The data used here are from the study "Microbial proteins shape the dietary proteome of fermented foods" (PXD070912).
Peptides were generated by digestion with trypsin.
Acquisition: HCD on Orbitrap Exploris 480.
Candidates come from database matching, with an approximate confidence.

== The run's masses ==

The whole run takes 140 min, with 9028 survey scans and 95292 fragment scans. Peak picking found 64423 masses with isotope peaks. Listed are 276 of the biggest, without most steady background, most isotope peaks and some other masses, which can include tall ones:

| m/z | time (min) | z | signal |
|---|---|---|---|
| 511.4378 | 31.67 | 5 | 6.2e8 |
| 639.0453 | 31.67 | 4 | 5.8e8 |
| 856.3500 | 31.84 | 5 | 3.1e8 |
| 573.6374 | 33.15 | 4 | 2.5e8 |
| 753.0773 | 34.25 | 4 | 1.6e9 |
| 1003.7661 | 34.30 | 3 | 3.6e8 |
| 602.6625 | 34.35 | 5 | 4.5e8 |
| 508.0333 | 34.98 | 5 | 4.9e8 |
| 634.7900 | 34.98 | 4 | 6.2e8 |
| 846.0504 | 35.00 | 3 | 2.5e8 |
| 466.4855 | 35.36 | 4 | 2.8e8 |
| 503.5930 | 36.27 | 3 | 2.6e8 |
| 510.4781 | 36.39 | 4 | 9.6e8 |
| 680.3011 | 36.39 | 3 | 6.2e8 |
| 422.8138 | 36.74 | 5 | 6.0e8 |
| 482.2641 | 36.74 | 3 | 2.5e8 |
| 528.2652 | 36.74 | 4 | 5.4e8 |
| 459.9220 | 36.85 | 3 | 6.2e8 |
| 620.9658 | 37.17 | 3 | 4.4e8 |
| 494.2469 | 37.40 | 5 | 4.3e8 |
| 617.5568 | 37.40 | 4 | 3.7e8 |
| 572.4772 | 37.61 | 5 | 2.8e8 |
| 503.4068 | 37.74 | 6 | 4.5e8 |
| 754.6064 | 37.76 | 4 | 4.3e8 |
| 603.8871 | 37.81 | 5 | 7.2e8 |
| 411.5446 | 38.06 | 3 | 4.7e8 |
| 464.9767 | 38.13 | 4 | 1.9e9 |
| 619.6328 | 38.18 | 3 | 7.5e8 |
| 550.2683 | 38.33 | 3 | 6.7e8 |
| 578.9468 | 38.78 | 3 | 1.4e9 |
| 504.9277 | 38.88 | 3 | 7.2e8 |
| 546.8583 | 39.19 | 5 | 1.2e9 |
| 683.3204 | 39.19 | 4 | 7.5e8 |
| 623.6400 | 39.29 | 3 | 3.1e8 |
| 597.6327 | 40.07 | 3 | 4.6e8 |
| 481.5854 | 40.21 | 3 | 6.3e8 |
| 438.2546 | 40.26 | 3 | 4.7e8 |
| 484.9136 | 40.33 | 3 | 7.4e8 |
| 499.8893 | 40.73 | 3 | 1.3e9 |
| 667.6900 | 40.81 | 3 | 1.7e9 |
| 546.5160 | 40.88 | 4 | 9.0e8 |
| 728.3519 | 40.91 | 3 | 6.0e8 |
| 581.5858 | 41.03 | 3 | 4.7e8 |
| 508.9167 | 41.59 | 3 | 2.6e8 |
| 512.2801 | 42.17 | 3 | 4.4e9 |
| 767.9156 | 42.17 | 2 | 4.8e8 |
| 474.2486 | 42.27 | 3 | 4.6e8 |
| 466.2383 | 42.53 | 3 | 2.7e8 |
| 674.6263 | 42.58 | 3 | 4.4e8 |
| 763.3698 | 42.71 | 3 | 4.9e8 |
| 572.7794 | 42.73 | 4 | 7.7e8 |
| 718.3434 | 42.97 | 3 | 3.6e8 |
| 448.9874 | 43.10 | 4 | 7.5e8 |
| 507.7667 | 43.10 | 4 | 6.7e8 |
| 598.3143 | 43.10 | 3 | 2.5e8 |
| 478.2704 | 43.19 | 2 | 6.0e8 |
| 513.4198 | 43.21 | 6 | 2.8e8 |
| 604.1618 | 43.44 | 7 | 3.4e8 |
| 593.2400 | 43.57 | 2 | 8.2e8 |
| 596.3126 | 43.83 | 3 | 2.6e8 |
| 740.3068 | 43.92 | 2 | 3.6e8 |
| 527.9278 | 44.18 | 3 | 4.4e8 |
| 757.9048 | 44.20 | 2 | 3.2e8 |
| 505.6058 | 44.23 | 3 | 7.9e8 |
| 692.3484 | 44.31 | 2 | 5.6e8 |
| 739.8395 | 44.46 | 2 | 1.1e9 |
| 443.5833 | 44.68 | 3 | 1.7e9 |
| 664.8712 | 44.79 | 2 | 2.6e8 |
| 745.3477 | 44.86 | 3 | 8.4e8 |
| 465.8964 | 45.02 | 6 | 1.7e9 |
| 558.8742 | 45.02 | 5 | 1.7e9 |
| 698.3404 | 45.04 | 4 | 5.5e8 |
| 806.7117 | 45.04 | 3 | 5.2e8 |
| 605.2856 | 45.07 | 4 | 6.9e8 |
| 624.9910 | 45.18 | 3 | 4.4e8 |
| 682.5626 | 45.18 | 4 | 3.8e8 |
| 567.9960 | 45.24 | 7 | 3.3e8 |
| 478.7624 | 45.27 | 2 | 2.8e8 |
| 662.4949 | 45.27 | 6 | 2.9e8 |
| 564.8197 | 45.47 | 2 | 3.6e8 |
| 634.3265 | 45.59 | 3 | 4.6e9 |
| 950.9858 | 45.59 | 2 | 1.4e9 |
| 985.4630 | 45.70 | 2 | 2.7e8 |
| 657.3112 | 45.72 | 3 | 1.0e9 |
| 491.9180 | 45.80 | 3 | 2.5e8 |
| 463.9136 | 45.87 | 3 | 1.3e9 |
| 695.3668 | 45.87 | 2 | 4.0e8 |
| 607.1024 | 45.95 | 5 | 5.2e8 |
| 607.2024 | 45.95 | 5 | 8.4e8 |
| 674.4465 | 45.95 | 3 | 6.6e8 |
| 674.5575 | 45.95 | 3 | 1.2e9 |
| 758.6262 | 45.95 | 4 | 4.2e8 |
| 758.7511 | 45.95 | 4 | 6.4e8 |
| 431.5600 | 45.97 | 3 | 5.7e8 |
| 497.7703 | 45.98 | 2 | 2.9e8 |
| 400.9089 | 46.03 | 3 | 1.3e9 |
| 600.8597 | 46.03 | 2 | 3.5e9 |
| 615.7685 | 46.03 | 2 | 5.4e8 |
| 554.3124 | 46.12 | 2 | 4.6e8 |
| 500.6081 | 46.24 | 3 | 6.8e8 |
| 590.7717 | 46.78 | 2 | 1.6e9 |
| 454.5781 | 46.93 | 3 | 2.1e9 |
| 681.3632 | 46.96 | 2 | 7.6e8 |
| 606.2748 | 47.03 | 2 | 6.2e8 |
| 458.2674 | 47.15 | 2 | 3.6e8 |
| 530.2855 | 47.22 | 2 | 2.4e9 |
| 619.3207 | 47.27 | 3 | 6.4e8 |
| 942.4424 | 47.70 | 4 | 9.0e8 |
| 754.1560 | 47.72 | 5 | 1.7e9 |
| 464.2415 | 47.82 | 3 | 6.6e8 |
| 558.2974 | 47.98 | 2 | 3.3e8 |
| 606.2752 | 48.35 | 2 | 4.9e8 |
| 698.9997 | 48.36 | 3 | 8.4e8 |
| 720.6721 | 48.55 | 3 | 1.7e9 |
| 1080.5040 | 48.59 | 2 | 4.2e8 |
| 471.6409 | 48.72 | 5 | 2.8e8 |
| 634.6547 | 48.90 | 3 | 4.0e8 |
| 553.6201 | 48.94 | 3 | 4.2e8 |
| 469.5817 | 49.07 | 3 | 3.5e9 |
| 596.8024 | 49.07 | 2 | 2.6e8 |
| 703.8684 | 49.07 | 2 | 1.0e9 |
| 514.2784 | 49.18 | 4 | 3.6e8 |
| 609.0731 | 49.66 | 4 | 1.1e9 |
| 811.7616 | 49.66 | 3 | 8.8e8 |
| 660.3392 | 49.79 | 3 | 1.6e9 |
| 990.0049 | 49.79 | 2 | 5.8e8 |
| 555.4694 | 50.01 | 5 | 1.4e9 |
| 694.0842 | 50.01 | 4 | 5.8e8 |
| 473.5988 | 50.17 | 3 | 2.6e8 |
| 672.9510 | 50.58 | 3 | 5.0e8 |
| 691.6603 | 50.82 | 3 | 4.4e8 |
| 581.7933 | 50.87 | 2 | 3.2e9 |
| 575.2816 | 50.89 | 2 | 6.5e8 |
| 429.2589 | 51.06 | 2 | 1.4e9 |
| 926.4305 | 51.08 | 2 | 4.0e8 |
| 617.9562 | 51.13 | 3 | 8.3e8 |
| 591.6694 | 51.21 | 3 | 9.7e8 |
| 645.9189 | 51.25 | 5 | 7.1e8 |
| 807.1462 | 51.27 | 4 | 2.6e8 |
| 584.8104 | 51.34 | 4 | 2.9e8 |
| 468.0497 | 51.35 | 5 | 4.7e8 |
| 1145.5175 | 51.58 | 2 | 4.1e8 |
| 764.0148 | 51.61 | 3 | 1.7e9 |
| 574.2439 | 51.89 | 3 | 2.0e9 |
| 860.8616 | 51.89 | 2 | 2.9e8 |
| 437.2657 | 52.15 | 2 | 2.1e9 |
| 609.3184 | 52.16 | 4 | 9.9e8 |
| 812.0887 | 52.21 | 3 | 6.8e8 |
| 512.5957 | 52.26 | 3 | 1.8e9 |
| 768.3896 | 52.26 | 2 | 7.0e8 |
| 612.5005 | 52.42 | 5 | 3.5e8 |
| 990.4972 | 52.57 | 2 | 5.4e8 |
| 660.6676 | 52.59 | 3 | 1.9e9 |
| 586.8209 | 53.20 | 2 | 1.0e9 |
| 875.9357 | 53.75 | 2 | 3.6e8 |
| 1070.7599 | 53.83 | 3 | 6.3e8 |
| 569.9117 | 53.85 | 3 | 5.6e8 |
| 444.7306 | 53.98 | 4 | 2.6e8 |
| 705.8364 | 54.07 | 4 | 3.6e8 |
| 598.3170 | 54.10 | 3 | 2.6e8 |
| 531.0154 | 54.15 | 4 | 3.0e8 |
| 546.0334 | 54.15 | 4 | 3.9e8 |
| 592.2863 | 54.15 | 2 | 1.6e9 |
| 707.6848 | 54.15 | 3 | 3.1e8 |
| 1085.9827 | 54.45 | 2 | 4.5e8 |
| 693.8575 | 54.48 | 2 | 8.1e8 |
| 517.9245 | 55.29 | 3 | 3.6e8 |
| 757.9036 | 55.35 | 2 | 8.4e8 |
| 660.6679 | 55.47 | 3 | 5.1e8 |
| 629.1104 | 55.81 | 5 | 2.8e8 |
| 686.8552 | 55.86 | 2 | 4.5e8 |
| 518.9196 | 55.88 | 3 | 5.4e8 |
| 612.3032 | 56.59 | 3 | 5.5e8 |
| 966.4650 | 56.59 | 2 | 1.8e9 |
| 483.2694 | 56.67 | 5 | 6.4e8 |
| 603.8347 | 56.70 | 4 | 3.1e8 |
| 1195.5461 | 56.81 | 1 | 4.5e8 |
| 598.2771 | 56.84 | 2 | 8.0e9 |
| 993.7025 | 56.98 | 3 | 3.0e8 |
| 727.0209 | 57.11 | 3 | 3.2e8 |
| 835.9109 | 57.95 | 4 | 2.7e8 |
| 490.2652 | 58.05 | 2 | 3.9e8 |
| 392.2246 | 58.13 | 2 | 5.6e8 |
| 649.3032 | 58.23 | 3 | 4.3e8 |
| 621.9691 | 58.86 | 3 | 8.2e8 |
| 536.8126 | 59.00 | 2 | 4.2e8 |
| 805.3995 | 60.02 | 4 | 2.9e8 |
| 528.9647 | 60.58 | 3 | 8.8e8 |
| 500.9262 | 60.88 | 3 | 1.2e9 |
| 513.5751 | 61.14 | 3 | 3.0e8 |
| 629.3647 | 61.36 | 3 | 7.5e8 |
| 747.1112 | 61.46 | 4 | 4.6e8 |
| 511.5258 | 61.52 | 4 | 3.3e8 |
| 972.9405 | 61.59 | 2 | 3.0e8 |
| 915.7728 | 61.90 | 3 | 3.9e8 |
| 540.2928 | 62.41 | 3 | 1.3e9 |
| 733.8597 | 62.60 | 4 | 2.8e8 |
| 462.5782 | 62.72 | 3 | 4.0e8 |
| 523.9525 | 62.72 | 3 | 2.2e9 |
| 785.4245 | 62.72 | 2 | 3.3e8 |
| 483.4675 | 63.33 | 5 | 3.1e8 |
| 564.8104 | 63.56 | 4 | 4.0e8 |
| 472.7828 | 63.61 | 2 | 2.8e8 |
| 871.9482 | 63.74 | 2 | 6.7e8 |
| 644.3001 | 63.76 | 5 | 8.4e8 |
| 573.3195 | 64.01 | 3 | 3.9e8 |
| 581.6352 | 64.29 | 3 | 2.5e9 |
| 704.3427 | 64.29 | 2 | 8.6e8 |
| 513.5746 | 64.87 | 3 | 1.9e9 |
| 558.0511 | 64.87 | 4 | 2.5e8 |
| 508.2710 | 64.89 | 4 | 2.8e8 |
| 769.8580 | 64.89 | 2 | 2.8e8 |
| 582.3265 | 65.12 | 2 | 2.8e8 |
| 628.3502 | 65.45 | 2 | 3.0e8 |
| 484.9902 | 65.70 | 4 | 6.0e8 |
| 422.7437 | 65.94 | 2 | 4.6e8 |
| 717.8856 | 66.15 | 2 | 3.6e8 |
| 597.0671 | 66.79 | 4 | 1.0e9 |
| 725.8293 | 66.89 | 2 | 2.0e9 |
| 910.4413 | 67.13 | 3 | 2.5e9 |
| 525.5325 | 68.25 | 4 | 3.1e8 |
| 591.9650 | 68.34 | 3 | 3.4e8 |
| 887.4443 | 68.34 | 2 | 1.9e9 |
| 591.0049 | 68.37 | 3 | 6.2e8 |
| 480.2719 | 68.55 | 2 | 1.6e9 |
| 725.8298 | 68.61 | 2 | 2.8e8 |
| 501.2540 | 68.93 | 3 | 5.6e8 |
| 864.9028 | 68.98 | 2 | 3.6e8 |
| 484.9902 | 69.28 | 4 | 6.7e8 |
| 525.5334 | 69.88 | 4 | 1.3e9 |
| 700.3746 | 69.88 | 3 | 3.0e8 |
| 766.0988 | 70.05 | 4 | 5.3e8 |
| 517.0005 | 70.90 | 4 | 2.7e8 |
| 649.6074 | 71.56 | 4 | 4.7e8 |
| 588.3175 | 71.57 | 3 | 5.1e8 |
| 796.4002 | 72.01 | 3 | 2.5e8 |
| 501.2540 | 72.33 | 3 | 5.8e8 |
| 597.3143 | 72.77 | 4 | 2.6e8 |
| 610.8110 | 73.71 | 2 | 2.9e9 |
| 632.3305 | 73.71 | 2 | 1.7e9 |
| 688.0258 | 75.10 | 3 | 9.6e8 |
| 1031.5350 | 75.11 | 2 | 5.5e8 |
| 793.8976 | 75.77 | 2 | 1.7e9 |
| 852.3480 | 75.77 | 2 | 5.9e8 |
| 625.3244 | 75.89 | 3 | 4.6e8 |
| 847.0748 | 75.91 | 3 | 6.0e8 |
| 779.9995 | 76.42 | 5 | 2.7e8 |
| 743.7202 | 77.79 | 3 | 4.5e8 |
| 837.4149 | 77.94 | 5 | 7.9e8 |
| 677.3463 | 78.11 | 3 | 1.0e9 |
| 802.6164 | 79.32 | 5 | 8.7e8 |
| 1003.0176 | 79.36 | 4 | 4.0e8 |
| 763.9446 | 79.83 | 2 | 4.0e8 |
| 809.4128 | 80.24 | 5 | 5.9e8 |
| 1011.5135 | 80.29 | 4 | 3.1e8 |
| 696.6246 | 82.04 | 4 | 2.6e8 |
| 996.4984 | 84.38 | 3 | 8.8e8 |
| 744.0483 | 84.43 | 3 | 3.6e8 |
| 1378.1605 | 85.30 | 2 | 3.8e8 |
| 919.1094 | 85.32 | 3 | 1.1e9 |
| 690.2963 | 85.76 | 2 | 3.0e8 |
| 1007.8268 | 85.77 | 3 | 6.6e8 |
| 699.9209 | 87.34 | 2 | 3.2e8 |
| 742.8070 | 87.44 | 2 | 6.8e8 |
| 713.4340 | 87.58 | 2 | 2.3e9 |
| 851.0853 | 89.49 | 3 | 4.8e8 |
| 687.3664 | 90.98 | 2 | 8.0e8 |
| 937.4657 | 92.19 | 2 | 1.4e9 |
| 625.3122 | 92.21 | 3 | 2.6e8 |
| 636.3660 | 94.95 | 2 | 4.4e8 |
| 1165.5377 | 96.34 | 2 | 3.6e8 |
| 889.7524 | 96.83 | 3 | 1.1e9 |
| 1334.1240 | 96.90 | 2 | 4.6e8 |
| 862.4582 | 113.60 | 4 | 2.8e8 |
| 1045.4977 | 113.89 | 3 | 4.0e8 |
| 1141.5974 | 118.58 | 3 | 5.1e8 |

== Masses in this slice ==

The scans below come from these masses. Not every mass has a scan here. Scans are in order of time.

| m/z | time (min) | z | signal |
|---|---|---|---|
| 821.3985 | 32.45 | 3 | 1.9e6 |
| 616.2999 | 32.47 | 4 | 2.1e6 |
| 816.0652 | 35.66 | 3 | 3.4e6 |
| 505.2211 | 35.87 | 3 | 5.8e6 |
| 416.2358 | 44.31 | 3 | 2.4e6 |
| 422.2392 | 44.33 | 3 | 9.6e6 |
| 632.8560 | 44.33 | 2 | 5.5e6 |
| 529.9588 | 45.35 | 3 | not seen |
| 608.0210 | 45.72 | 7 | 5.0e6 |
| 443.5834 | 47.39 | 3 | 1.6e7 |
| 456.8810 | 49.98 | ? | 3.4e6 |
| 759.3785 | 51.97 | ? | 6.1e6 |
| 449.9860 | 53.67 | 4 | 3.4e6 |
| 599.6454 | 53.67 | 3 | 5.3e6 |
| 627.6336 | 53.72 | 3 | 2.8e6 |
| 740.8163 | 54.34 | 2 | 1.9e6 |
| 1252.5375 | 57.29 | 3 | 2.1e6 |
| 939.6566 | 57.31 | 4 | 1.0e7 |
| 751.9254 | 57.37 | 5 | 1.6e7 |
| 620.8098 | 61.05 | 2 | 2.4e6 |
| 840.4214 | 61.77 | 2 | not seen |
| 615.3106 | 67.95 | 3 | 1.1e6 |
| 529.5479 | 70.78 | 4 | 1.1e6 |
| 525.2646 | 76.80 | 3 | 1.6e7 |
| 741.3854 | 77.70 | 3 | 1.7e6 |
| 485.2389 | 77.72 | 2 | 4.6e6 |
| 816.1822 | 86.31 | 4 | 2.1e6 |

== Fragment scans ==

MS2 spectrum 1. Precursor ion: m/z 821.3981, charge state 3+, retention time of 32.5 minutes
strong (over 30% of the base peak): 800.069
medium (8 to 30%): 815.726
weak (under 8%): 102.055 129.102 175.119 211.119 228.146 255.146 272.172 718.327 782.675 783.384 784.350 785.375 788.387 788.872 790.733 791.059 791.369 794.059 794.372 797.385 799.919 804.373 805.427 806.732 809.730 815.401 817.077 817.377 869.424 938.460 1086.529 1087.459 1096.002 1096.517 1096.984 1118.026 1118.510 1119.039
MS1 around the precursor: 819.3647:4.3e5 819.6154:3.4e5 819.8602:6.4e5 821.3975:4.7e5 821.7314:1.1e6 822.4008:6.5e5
Putative peptide: ARGSSQSQSSTSTATRPGPAGM[Oxidation]APR
Confidence: weak
Fragment annotation:
y1: 175.12
b2-NH3: 211.12
b2: 228.15
y2-NH3: 255.15
y2: 272.17
b16-NH3++: 788.87
b16++: 797.39
precursor-CH4SO+++: 800.07
precursor-H2O+++: 815.40
precursor-NH3+++: 815.73
y9: 869.42
y19++: 938.46
y23++: 1118.03

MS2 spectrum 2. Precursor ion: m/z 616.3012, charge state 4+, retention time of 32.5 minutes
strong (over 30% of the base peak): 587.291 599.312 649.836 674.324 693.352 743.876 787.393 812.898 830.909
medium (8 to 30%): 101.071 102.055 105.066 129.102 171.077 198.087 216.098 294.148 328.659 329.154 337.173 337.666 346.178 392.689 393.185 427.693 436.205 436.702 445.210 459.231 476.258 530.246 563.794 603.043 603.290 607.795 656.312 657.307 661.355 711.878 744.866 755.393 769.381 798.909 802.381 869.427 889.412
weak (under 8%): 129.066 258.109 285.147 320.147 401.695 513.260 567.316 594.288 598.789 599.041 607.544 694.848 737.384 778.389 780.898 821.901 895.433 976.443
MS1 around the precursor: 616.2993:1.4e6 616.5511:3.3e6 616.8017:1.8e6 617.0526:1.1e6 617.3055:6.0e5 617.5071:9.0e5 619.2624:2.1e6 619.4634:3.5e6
Putative peptide: ARGSSQSQSSTSTATRPGPAGM[Oxidation]APR
Confidence: very strong
Fragment annotation:
imm. Q: 101.07
int. AG: 129.07
int. SQ-H2O: 198.09
int. SQ: 216.10
b6-H2O++: 285.15
b6++: 294.15
b7-H2O++: 328.66
b7-NH3++: 329.15
b7++: 337.67
b8-H2O++: 392.69
b8-NH3++: 393.19
b8++: 401.70
b9-H2O++: 436.21
b9-NH3++: 436.70
b9++: 445.21
b5: 459.23
y11++: 563.79
y12-CH4SO++: 567.32
b6: 587.29
y12++: 599.31
y13++: 649.84
b7-H2O: 656.31
y14-CH4SO++: 661.36
b7: 674.32
y14++: 693.35
y15-CH4SO++: 711.88
y15++: 743.88
y16-CH4SO++: 755.39
y16-H2O++: 778.39
y16++: 787.39
y17-CH4SO++: 798.91
b8: 802.38
y17-H2O++: 821.90
y17++: 830.91
y9: 869.43
b9: 889.41
b10: 976.44

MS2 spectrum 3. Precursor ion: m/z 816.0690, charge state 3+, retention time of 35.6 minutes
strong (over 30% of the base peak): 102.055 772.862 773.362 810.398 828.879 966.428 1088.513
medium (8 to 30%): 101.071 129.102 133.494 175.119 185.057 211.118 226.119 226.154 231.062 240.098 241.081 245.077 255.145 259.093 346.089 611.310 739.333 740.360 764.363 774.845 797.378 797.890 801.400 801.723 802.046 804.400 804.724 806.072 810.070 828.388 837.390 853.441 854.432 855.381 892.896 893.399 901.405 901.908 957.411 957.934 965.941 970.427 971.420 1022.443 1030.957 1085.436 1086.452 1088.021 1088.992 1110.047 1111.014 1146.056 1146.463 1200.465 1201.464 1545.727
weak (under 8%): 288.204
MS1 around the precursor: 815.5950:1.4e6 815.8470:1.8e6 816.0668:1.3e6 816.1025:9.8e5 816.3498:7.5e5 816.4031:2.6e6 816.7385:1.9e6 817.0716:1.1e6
Putative peptide: ARGSSQSQSSTSTATRPGPAGMAPR
Confidence: weak
Fragment annotation:
imm. Q: 101.07
y1: 175.12
b2-NH3: 211.12
y2-NH3: 255.15
y23+++: 740.36
b16++: 797.38
precursor-H2O+++: 810.07
precursor-NH3+++: 810.40
b17-NH3++: 837.39
y9: 853.44
b23++: 1088.02
y23++: 1110.05

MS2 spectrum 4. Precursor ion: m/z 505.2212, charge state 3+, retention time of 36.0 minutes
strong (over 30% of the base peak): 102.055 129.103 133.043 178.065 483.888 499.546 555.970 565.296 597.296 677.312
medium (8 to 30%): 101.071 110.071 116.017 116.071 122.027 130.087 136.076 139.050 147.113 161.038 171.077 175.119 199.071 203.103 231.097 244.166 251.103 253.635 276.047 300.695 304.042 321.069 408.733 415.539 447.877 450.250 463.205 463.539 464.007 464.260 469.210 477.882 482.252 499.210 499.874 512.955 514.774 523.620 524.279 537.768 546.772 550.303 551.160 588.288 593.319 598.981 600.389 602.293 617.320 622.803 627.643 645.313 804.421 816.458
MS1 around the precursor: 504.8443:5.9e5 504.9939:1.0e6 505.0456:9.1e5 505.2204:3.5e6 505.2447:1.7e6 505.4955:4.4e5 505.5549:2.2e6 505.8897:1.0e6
Putative peptide: C[Carbamidomethyl]C[Carbamidomethyl]TEM[Oxidation]SELRSPK
Confidence: very strong
Fragment annotation:
imm. E: 102.06
y1-H2O: 129.10
y1-NH3: 130.09
a1: 133.04
y1: 147.11
y2: 244.17
y5++: 300.70
b2: 321.07
y7++: 408.73
y8-CH4SO++: 450.25
y8++: 482.25
precursor-CH4SO+++: 483.89
precursor-NH3+++: 499.55
y9-CH4SO++: 514.77
y9-H2O++: 537.77
y9++: 546.77
b4: 551.16
y10-CH4SO++: 565.30
y10-H2O++: 588.29
y10++: 597.30
y5: 600.39
y11-CH4SO++: 645.31
y11++: 677.31
y7: 816.46

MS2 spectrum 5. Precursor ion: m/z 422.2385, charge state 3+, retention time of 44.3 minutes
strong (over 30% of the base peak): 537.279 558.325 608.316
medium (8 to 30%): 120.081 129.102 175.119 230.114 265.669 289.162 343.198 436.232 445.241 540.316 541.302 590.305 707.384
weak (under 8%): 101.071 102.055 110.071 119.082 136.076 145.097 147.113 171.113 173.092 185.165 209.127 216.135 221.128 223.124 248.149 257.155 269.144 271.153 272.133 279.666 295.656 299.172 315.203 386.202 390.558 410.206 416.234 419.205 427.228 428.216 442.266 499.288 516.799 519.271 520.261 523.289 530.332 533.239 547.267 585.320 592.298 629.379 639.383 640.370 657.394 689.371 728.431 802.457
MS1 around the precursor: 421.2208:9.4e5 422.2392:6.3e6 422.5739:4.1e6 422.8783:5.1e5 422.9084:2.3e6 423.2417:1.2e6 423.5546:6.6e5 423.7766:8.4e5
Putative peptide: SKTQLVATFNR
Confidence: very strong
Fragment annotation:
imm. Q: 101.07
imm. F: 120.08
int. AT-CO: 145.10
int. VA: 171.11
int. AT: 173.09
y1: 175.12
b2: 216.14
b4++: 223.12
int. TQ: 230.11
y4++: 269.14
b5-NH3++: 271.15
y2-NH3: 272.13
b5++: 279.67
y2: 289.16
y5-H2O++: 295.66
b3-H2O: 299.17
int. TQL: 343.20
precursor-H2O+++: 416.23
y3-NH3: 419.21
b4-H2O: 427.23
b4-NH3: 428.22
y3: 436.23
int. TQLV: 442.27
b4: 445.24
y4-H2O: 519.27
a5: 530.33
y4: 537.28
b5-H2O: 540.32
b5-NH3: 541.30
b5: 558.33
y5-H2O: 590.31
y5: 608.32
b6-H2O: 639.38
b6-NH3: 640.37
b6: 657.39
y6-H2O: 689.37
y6: 707.38
b7: 728.43
y7-H2O: 802.46

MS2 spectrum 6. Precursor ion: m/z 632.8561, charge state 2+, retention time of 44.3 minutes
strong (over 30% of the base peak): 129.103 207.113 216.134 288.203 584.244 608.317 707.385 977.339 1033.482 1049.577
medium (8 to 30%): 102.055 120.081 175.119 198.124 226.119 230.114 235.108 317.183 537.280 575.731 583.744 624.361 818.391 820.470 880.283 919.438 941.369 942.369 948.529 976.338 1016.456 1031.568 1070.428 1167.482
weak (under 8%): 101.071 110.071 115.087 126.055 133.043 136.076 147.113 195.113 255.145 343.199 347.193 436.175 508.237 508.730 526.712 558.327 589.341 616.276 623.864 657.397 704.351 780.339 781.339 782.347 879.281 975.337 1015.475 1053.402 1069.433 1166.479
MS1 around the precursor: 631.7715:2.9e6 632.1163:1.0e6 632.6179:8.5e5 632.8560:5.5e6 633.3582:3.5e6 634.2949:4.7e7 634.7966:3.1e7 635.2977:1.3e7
Same neutral mass as scan 5, at another charge and at about the same time. The peaks in common include scan 5's b2, b5, b6, y1, y4, y5 and y6.
Putative peptide: SKTQLVATFNR
Confidence: very strong
Fragment annotation:
imm. Q: 101.07
imm. F: 120.08
y1: 175.12
b2-H2O: 198.12
b2: 216.13
b3: 317.18
int. TQL: 343.20
y4: 537.28
b5: 558.33
y10++: 589.34
y5: 608.32
b6: 657.40
y6: 707.39
y7: 820.47
y8: 948.53
y9-H2O: 1031.57
y9: 1049.58

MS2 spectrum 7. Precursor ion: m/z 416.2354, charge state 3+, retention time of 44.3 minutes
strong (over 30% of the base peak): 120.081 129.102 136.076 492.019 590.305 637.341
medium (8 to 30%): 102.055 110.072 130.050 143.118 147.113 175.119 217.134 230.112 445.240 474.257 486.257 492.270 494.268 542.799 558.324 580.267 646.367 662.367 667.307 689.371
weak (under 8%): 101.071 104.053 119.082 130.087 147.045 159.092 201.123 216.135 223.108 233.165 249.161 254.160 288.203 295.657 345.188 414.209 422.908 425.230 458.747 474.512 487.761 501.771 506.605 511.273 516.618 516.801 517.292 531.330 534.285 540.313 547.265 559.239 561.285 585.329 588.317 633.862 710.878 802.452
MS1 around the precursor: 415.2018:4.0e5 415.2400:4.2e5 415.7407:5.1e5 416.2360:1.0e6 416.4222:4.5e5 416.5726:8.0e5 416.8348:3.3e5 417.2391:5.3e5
Relative to scan 5, this peptide measures about 18.01 Da lighter. Recurring here: scan 5's b2, b4, b5 and y1. Shifted by that mass: that scan's y5 to 590.31, y6 to 689.37.
Putative peptide: SKTQLVAT[Dehydrated]FNR
Confidence: strong
Fragment annotation:
imm. Q: 101.07
imm. F: 120.08
b3++: 159.09
y1: 175.12
b2: 216.14
y5++: 295.66
y6++: 345.19
b4: 445.24
b5-H2O: 540.31
b5: 558.32
y5: 590.31
y6: 689.37
y7: 802.45

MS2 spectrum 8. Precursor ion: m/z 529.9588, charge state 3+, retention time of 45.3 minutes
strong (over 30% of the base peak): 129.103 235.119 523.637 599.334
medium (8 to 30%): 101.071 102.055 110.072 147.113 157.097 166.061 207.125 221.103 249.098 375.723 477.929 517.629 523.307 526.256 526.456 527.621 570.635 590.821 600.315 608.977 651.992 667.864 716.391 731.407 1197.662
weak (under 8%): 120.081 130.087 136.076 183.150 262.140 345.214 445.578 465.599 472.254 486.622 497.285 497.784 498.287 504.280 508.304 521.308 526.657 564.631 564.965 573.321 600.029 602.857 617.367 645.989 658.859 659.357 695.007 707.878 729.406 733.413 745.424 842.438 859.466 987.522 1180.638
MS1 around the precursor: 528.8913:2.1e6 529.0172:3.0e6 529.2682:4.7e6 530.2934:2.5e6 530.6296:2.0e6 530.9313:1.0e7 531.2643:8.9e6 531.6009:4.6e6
Putative peptide: GVPHPLQQNLNKDK
Confidence: very strong
Fragment annotation:
imm. Q: 101.07
imm. H: 110.07
a2: 129.10
y1-NH3: 130.09
y1: 147.11
b2: 157.10
int. PH-CO: 207.13
int. PH: 235.12
y2: 262.14
y11+++: 445.58
y12+++: 477.93
y4: 504.28
b11-H2O++: 590.82
y10++: 599.33
y5: 617.37
y11-H2O++: 658.86
y11-NH3++: 659.36
y11++: 667.86
y12-NH3++: 707.88
y12++: 716.39
b7: 729.41
y6: 731.41
y7-NH3: 842.44
y7: 859.47
y8: 987.52
y10: 1197.66

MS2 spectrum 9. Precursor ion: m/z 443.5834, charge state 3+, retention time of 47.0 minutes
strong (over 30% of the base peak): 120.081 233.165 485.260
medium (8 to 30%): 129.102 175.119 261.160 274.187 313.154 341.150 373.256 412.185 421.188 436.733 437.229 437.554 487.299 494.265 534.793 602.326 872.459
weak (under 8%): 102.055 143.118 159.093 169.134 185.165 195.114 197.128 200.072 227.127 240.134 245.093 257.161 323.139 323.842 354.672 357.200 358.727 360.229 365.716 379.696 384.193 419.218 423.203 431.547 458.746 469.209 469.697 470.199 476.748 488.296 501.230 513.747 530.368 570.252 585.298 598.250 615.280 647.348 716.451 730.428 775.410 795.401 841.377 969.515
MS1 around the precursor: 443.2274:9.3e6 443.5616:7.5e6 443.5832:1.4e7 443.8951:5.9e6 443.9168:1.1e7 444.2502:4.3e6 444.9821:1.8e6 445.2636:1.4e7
Putative peptide: FLVPPQESQKR
Confidence: very strong
Fragment annotation:
imm. E: 102.06
imm. F: 120.08
int. VP-CO: 169.13
y1: 175.12
int. PP: 195.11
int. VP: 197.13
a2: 233.17
int. QK: 257.16
b2: 261.16
y8+++: 323.84
b3: 360.23
y6-NH3++: 379.70
y7++: 436.73
y8-NH3++: 476.75
y8++: 485.26
y9++: 534.79
int. PQESQ: 570.25
y5: 647.35
y6: 775.41
y7: 872.46
y8: 969.52

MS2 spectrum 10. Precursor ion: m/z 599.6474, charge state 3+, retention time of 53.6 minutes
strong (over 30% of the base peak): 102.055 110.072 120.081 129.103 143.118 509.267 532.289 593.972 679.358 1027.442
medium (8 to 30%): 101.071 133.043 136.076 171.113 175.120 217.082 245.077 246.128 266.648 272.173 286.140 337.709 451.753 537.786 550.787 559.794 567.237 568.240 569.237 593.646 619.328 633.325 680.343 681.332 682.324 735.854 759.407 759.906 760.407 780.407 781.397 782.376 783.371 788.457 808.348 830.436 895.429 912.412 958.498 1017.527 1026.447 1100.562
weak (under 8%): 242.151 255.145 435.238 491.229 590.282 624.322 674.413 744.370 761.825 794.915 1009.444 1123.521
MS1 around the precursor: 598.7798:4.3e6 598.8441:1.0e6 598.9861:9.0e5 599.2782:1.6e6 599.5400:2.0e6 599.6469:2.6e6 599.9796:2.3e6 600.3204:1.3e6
Putative peptide: HARPVLGGNDTFPYPR
Confidence: very strong
Fragment annotation:
imm. H: 110.07
imm. F: 120.08
imm. Y: 136.08
int. LG-CO: 143.12
int. LG: 171.11
y1: 175.12
int. DT: 217.08
y2-NH3: 255.15
y4++: 266.65
y2: 272.17
b6++: 337.71
y3: 435.24
b9++: 451.75
b10++: 509.27
y4: 532.29
b11-H2O++: 550.79
b11++: 559.79
precursor-H2O+++: 593.65
precursor-NH3+++: 593.97
b12-H2O++: 624.32
b12++: 633.33
b6: 674.41
y5: 679.36
y6: 780.41
b8: 788.46
y14++: 794.92
y15++: 830.44
y7: 895.43
b10: 1017.53
b11-H2O: 1100.56
y10: 1123.52

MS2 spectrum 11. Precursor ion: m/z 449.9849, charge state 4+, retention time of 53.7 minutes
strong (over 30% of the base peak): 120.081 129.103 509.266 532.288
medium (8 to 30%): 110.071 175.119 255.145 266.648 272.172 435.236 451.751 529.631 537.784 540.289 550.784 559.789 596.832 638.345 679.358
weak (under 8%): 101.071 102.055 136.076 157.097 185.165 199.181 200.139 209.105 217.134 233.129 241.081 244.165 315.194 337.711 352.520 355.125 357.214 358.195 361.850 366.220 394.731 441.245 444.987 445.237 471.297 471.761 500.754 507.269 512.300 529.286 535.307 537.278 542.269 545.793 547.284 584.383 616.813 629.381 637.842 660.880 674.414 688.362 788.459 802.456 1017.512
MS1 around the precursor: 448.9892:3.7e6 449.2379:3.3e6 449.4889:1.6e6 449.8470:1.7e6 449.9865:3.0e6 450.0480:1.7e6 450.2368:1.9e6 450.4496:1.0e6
The same neutral mass as scan 10, in a different charge state and at about the same time. Shared peaks include scan 10's b10++, b11++, y1, y2, y3, y4, y4++ and y5.
Putative peptide: HARPVLGGNDTFPYPR
Confidence: very strong
Fragment annotation:
imm. H: 110.07
imm. F: 120.08
imm. Y: 136.08
y1: 175.12
b2: 209.11
y2-NH3: 255.15
y4++: 266.65
y2: 272.17
b6++: 337.71
b7-H2O++: 357.21
b7++: 366.22
b8++: 394.73
y3: 435.24
b9++: 451.75
b10-NH3++: 500.75
b10++: 509.27
y4: 532.29
b11-H2O++: 550.78
b11++: 559.79
b6: 674.41
y5: 679.36
b8: 788.46

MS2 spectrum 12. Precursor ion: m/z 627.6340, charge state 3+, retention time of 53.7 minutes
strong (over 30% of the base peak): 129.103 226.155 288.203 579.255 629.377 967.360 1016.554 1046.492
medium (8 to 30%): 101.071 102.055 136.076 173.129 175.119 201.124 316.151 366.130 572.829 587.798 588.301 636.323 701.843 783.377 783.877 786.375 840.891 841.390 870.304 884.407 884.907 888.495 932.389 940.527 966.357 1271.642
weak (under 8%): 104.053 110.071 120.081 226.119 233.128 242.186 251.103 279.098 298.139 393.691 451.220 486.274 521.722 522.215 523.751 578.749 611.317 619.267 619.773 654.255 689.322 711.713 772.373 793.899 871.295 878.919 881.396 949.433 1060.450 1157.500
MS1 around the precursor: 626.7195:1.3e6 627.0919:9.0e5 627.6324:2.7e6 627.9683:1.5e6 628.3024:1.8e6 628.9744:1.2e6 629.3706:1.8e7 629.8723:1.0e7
Putative peptide: unknown

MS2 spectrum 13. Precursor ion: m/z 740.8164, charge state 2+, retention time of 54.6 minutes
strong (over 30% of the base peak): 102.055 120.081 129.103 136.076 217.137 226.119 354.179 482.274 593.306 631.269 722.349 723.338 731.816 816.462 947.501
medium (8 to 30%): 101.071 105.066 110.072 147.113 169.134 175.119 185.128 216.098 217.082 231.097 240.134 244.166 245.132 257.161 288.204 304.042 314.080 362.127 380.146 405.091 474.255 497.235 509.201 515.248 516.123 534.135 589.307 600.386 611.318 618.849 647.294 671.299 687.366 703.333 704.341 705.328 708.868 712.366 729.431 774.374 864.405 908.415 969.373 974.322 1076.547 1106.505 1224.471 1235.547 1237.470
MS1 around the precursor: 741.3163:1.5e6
Relative to scan 4, this peptide measures about 33.02 Da lighter. The peaks in common include scan 4's y1, y2, y5 and y7.
Putative peptide: C[Pyro-carbamidomethyl]C[Carbamidomethyl]TEMSELRSPK
Confidence: strong
Fragment annotation:
imm. E: 102.06
y1-H2O: 129.10
y1: 147.11
y2: 244.17
b2: 304.04
b3: 405.09
y8++: 474.26
b4-H2O: 516.12
b4: 534.14
y10++: 589.31
y5: 600.39
y6: 729.43
precursor-H2O++: 731.82
y7: 816.46
y8: 947.50
y9: 1076.55
b10: 1237.47

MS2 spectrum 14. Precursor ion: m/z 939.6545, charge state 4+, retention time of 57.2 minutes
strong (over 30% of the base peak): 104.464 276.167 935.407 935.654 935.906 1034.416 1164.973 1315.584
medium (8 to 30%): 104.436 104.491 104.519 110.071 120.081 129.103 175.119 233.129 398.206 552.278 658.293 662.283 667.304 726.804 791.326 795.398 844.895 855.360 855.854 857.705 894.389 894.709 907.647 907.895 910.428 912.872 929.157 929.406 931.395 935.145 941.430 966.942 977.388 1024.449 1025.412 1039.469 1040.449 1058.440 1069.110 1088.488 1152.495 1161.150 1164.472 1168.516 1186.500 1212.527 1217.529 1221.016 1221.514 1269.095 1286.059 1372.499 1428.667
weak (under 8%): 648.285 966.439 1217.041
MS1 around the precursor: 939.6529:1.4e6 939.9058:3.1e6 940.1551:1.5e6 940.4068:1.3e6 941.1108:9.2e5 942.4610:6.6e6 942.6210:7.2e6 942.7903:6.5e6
Putative peptide: EREEEQQEQHEEQDENPYIFEEDKDFETR
Confidence: very strong
Fragment annotation:
imm. H: 110.07
imm. F: 120.08
y1: 175.12
y2: 276.17
y6++: 398.21
y4: 552.28
y10++: 658.29
b10++: 662.28
y5: 667.30
b11++: 726.80
b12++: 791.33
y6: 795.40
y13++: 844.90
b13++: 855.36
b13++ M+1: 855.85
y7: 910.43
b14++: 912.87
b7: 929.41
precursor-H2O++++: 935.15
precursor-NH3++++: 935.41
precursor-NH3++++ M+1: 935.65
precursor-NH3++++ M+2: 935.91
y15++: 966.44
y15++ M+1: 966.94
b15++: 977.39
b16-H2O++: 1025.41
b16++: 1034.42
y8: 1039.47
b8: 1058.44
y18++: 1152.50
b18++: 1164.47
b18++ M+1: 1164.97
y9: 1168.52
b9: 1186.50
b19++: 1221.02
b19++ M+1: 1221.51
y10: 1315.58
y11: 1428.67

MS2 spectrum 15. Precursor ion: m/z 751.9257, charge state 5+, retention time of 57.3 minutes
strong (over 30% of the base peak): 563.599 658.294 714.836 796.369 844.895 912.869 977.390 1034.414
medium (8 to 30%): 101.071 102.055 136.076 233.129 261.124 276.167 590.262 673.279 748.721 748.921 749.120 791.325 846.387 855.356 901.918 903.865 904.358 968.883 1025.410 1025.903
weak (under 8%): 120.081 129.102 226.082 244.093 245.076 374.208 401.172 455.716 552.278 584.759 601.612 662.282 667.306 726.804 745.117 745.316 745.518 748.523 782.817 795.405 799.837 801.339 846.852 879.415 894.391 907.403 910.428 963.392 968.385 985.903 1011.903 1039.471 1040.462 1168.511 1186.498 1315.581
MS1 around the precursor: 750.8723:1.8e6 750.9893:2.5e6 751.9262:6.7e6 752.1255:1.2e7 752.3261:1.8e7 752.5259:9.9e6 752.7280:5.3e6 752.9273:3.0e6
The same neutral mass as scan 14, in a different charge state and at about the same time. Recurring here: that scan's y5, y6, y7, y8, y9, y10, y10++ and y13++.
Putative peptide: EREEEQQEQHEEQDENPYIFEEDKDFETR
Confidence: very strong
Fragment annotation:
imm. Q: 101.07
a1: 102.06
imm. F: 120.08
imm. Y: 136.08
int. PY-CO: 233.13
int. QD: 244.09
int. DE: 245.08
int. PY: 261.12
y2: 276.17
int. PYI: 374.21
b6++: 401.17
y7++: 455.72
y4: 552.28
y13+++: 563.60
y9++: 584.76
y14+++: 601.61
y10++: 658.29
b10++: 662.28
y5: 667.31
b5: 673.28
y11++: 714.84
b11++: 726.80
precursor-NH3^5: 748.52
precursor-NH3^5 M+1: 748.72
precursor-NH3^5 M+2: 748.92
precursor-NH3^5 M+3: 749.12
b12-NH3++: 782.82
b12++: 791.33
y6: 795.41
y12++: 796.37
b6: 801.34
y13++: 844.90
b13++: 855.36
y14++: 901.92
b14-H2O++: 903.87
b14-NH3++: 904.36
y7: 910.43
b14++: 912.87
b15-H2O++: 968.39
b15-NH3++: 968.88
b15++: 977.39
b16-H2O++: 1025.41
b16-NH3++: 1025.90
b16++: 1034.41
y8: 1039.47
y9: 1168.51
b9: 1186.50
y10: 1315.58

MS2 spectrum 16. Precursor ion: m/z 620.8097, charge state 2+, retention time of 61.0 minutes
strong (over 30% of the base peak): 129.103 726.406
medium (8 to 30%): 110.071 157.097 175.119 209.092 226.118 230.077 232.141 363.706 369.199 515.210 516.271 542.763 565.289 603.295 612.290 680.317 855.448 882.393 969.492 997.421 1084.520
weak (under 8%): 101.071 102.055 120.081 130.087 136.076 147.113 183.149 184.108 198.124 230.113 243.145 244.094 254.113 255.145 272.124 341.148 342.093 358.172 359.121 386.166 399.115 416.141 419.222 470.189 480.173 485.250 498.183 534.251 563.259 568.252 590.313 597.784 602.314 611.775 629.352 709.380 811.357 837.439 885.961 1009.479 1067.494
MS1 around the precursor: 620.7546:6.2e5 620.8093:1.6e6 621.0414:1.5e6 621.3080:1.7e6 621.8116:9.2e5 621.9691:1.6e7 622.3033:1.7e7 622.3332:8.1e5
Putative peptide: GVDNEPIFHGR
Confidence: very strong
Fragment annotation:
imm. E: 102.06
imm. H: 110.07
imm. F: 120.08
a2: 129.10
b2: 157.10
y1: 175.12
int. DN: 230.08
y2: 232.14
int. NE: 244.09
b3-H2O: 254.11
b3: 272.12
int. NEP: 341.15
a4: 358.17
int. DNE: 359.12
y6++: 363.71
y3: 369.20
b4: 386.17
y7-H2O++: 419.22
y8++: 485.25
b5-NH3: 498.18
b5: 515.21
y4: 516.27
y9-NH3++: 534.25
y9++: 542.76
precursor-NH3++: 612.29
y5: 629.35
y6-NH3: 709.38
y6: 726.41
y7-H2O: 837.44
y7: 855.45
y8: 969.49
b9: 1009.48
y9-NH3: 1067.49
y9: 1084.52

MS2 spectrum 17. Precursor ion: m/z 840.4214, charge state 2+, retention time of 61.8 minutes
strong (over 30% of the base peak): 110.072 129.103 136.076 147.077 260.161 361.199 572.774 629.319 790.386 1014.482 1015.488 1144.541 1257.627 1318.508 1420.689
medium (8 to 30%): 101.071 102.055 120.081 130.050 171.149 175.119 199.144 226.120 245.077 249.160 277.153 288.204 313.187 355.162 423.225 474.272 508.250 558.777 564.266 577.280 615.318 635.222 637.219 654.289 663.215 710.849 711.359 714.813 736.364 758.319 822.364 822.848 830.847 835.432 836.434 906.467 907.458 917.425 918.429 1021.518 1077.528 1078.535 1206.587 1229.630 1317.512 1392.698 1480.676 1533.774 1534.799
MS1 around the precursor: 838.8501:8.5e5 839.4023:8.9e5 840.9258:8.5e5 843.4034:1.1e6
Putative peptide: RPSYTNAPQEIYIQ
Confidence: strong
Fragment annotation:
imm. Q: 101.07
imm. E: 102.06
y1-NH3: 130.05
imm. Y: 136.08
y1: 147.08
int. PQ: 226.12
int. IY-CO: 249.16
y2: 260.16
int. IY: 277.15
int. PQE: 355.16
y3: 423.23
b9++: 508.25
b10-NH3++: 564.27
b10++: 572.77
b11++: 629.32
b12++: 710.85
b7: 790.39
b10: 1144.54
a11: 1229.63
b11: 1257.63
a12: 1392.70
b12: 1420.69
b13: 1533.77

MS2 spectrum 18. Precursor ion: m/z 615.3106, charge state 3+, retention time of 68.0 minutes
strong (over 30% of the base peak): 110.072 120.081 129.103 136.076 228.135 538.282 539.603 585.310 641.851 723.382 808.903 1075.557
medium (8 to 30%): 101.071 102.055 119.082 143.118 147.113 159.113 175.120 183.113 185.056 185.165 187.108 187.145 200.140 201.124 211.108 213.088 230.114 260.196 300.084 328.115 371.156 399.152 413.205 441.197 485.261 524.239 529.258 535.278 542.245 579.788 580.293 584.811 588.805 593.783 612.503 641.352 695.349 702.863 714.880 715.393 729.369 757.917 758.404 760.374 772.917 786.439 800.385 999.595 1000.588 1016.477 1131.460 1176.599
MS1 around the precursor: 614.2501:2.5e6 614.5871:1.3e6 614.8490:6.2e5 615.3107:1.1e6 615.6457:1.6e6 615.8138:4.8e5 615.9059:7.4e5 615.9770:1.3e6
Putative peptide: INPDDLTPDEVNKFAR
Confidence: strong
Fragment annotation:
imm. E: 102.06
imm. F: 120.08
y1: 175.12
a2: 200.14
b2-NH3: 211.11
b2: 228.14
int. PDD: 328.12
int. PDDL: 441.20
y9++: 538.28
y14+++: 539.60
int. PDDLT: 542.25
y10-NH3++: 580.29
y10++: 588.81
y12++: 702.86
y13++: 760.37
y14-NH3++: 800.39
y14++: 808.90
y9: 1075.56
y10: 1176.60

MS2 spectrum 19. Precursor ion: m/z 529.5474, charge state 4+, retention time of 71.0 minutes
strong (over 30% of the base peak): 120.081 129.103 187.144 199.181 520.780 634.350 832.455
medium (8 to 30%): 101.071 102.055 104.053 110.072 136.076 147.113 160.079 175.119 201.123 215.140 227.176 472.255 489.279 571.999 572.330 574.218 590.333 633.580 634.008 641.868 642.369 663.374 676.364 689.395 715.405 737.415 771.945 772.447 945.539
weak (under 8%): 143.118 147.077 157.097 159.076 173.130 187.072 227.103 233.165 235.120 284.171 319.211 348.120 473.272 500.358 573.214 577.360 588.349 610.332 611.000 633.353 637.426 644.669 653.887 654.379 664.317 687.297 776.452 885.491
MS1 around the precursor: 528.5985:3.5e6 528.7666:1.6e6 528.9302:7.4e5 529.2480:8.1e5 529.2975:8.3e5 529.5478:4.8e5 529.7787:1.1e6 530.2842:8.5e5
Putative peptide: TLADYDIQKESTLHLVLR
Confidence: strong
Fragment annotation:
imm. Q: 101.07
imm. E: 102.06
imm. H: 110.07
imm. Y: 136.08
y1: 175.12
a2: 187.14
b2: 215.14
y5++: 319.21
y4: 500.36
y14+++: 572.33
y16+++: 634.35
y5: 637.43
y11-NH3++: 653.89
y13++: 776.45

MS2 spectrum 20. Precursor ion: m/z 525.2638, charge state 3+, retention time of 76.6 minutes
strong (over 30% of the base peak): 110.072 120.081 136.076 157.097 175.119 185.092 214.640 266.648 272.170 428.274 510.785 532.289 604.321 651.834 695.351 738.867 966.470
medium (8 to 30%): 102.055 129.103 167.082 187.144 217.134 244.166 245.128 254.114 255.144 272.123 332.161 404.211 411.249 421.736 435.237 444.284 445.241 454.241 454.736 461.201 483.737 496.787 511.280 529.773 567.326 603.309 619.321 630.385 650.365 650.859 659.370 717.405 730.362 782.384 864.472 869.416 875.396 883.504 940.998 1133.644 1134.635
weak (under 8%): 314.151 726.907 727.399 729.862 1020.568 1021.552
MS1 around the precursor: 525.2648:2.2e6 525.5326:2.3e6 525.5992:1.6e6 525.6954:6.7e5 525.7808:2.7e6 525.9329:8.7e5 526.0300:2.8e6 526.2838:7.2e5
Putative peptide: PSSPFTDLWDPRR
Confidence: very strong
Fragment annotation:
imm. F: 120.08
a2: 157.10
b2-H2O: 167.08
y1: 175.12
b2: 185.09
y3++: 214.64
int. PF-CO: 217.13
int. PF: 245.13
b3-H2O: 254.11
b3: 272.12
int. SPF-H2O: 314.15
int. SPF: 332.16
y3-NH3: 411.25
y6++: 421.74
y3: 428.27
int. PFTD: 461.20
y8++: 529.77
y9++: 603.31
y10++: 651.83
y11++: 695.35
y12-H2O++: 729.86
y12-H2O++ M+1: 730.36
y12++: 738.87

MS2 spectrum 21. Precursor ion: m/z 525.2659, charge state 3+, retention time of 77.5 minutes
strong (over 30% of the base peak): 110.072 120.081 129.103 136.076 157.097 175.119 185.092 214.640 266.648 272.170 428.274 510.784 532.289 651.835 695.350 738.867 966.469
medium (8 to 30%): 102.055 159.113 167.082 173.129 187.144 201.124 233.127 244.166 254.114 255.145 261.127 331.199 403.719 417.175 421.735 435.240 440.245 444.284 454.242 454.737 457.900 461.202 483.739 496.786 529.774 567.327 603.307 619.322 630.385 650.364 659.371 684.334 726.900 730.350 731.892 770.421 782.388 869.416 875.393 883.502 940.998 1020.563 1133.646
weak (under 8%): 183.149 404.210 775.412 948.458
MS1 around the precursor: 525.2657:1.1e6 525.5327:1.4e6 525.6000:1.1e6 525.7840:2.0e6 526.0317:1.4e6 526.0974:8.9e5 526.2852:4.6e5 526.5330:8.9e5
Same precursor as scan 20. Recurring here: scan 20's y3, y3++, y6++, y8++, y9++, y10++, y11++ and y12++.
Putative peptide: PSSPFTDLWDPRR
Confidence: very strong
Fragment annotation:
imm. F: 120.08
a2: 157.10
b2-H2O: 167.08
y1: 175.12
b2: 185.09
y3++: 214.64
b3-H2O: 254.11
y6++: 421.74
y3: 428.27
int. PFTD: 461.20
y8++: 529.77
y9++: 603.31
y10++: 651.84
y11++: 695.35
y12-NH3++: 730.35
y12++: 738.87

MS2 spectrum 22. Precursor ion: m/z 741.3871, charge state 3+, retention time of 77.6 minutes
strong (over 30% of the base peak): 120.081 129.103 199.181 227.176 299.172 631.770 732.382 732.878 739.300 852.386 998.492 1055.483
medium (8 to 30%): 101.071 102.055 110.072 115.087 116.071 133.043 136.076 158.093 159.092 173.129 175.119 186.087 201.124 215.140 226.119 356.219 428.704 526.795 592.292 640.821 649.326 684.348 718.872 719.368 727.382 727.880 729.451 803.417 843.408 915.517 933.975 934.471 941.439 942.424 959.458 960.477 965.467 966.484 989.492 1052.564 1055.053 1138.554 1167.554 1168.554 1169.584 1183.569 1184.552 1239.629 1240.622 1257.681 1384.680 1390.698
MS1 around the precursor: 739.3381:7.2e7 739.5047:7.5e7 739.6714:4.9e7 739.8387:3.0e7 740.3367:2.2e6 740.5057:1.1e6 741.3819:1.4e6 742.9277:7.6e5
Putative peptide: ILEFNSKPNTLLLPNHADAD
Confidence: strong
Fragment annotation:
imm. E: 102.06
imm. H: 110.07
imm. F: 120.08
a2: 199.18
b2: 227.18
b3: 356.22
y7: 739.30
y15++: 803.42
y8: 852.39
y17++: 933.98
y17++ M+1: 934.47
y9: 965.47
y18-H2O++: 989.49
y18++: 998.49
b11: 1257.68
y13: 1390.70

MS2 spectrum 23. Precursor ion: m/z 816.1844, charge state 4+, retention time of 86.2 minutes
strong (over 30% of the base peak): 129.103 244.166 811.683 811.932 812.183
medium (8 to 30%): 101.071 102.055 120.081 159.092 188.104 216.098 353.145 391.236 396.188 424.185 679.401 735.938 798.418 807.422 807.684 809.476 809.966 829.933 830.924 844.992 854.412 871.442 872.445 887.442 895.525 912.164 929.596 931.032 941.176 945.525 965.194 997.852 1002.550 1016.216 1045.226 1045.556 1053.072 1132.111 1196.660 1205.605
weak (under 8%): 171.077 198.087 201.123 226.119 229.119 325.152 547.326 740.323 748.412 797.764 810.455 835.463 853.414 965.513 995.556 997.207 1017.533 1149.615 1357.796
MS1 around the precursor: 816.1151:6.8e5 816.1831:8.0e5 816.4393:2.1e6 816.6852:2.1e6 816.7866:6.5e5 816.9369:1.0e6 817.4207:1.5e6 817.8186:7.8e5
Putative peptide: QSGPASTEIKSADEATAFIGENKVAIVGVFPK
Confidence: very strong
Fragment annotation:
a1: 101.07
imm. E: 102.06
imm. F: 120.08
y1-H2O: 129.10
a2: 188.10
b2-H2O: 198.09
b2: 216.10
int. GPA: 226.12
y2: 244.17
b4-NH3: 353.15
y3: 391.24
b5-NH3: 424.19
y5: 547.33
y13++: 679.40
y14++: 735.94
b8-H2O: 740.32
y23+++: 797.76
y15++: 809.48
precursor-H2O++++: 811.68
precursor-NH3++++: 811.93
precursor-NH3++++ M+1: 812.18
y24+++: 835.46
y16++: 844.99
b9-H2O: 853.41
y17++: 895.53
y26+++: 912.16
y9: 929.60
y18++: 931.03
y27+++: 941.18
y19++: 995.56
y29+++: 997.21
y30+++: 1016.22
y31+++: 1045.23
y31+++ M+1: 1045.56
y20++: 1053.07
y22++: 1132.11
y13: 1357.80

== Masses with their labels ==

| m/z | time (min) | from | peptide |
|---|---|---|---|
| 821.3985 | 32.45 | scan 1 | ARGSSQSQSSTSTATRPGPAGM[Oxidation]APR (uncertain) |
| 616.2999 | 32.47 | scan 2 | ARGSSQSQSSTSTATRPGPAGM[Oxidation]APR |
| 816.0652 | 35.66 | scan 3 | ARGSSQSQSSTSTATRPGPAGMAPR (uncertain) |
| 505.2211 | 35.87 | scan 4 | C[Carbamidomethyl]C[Carbamidomethyl]TEM[Oxidation]SELRSPK |
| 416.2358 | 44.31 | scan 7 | SKTQLVAT[Dehydrated]FNR |
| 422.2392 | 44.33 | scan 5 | SKTQLVATFNR |
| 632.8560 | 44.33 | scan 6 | SKTQLVATFNR |
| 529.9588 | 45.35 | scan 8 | GVPHPLQQNLNKDK |
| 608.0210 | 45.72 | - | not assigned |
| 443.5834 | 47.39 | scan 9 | FLVPPQESQKR |
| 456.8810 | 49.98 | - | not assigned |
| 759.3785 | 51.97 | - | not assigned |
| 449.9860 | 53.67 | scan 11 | HARPVLGGNDTFPYPR |
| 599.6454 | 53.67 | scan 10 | HARPVLGGNDTFPYPR |
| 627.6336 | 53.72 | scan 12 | not assigned |
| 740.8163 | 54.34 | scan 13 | C[Pyro-carbamidomethyl]C[Carbamidomethyl]TEMSELRSPK |
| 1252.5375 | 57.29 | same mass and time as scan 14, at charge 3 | EREEEQQEQHEEQDENPYIFEEDKDFETR |
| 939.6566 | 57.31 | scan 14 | EREEEQQEQHEEQDENPYIFEEDKDFETR |
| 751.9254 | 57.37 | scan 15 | EREEEQQEQHEEQDENPYIFEEDKDFETR |
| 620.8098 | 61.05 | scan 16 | GVDNEPIFHGR |
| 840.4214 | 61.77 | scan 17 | RPSYTNAPQEIYIQ |
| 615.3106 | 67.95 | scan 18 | INPDDLTPDEVNKFAR |
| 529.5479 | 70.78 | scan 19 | TLADYDIQKESTLHLVLR |
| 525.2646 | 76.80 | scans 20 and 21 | PSSPFTDLWDPRR |
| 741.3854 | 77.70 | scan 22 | ILEFNSKPNTLLLPNHADAD |
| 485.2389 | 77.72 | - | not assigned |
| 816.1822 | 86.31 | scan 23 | QSGPASTEIKSADEATAFIGENKVAIVGVFPK |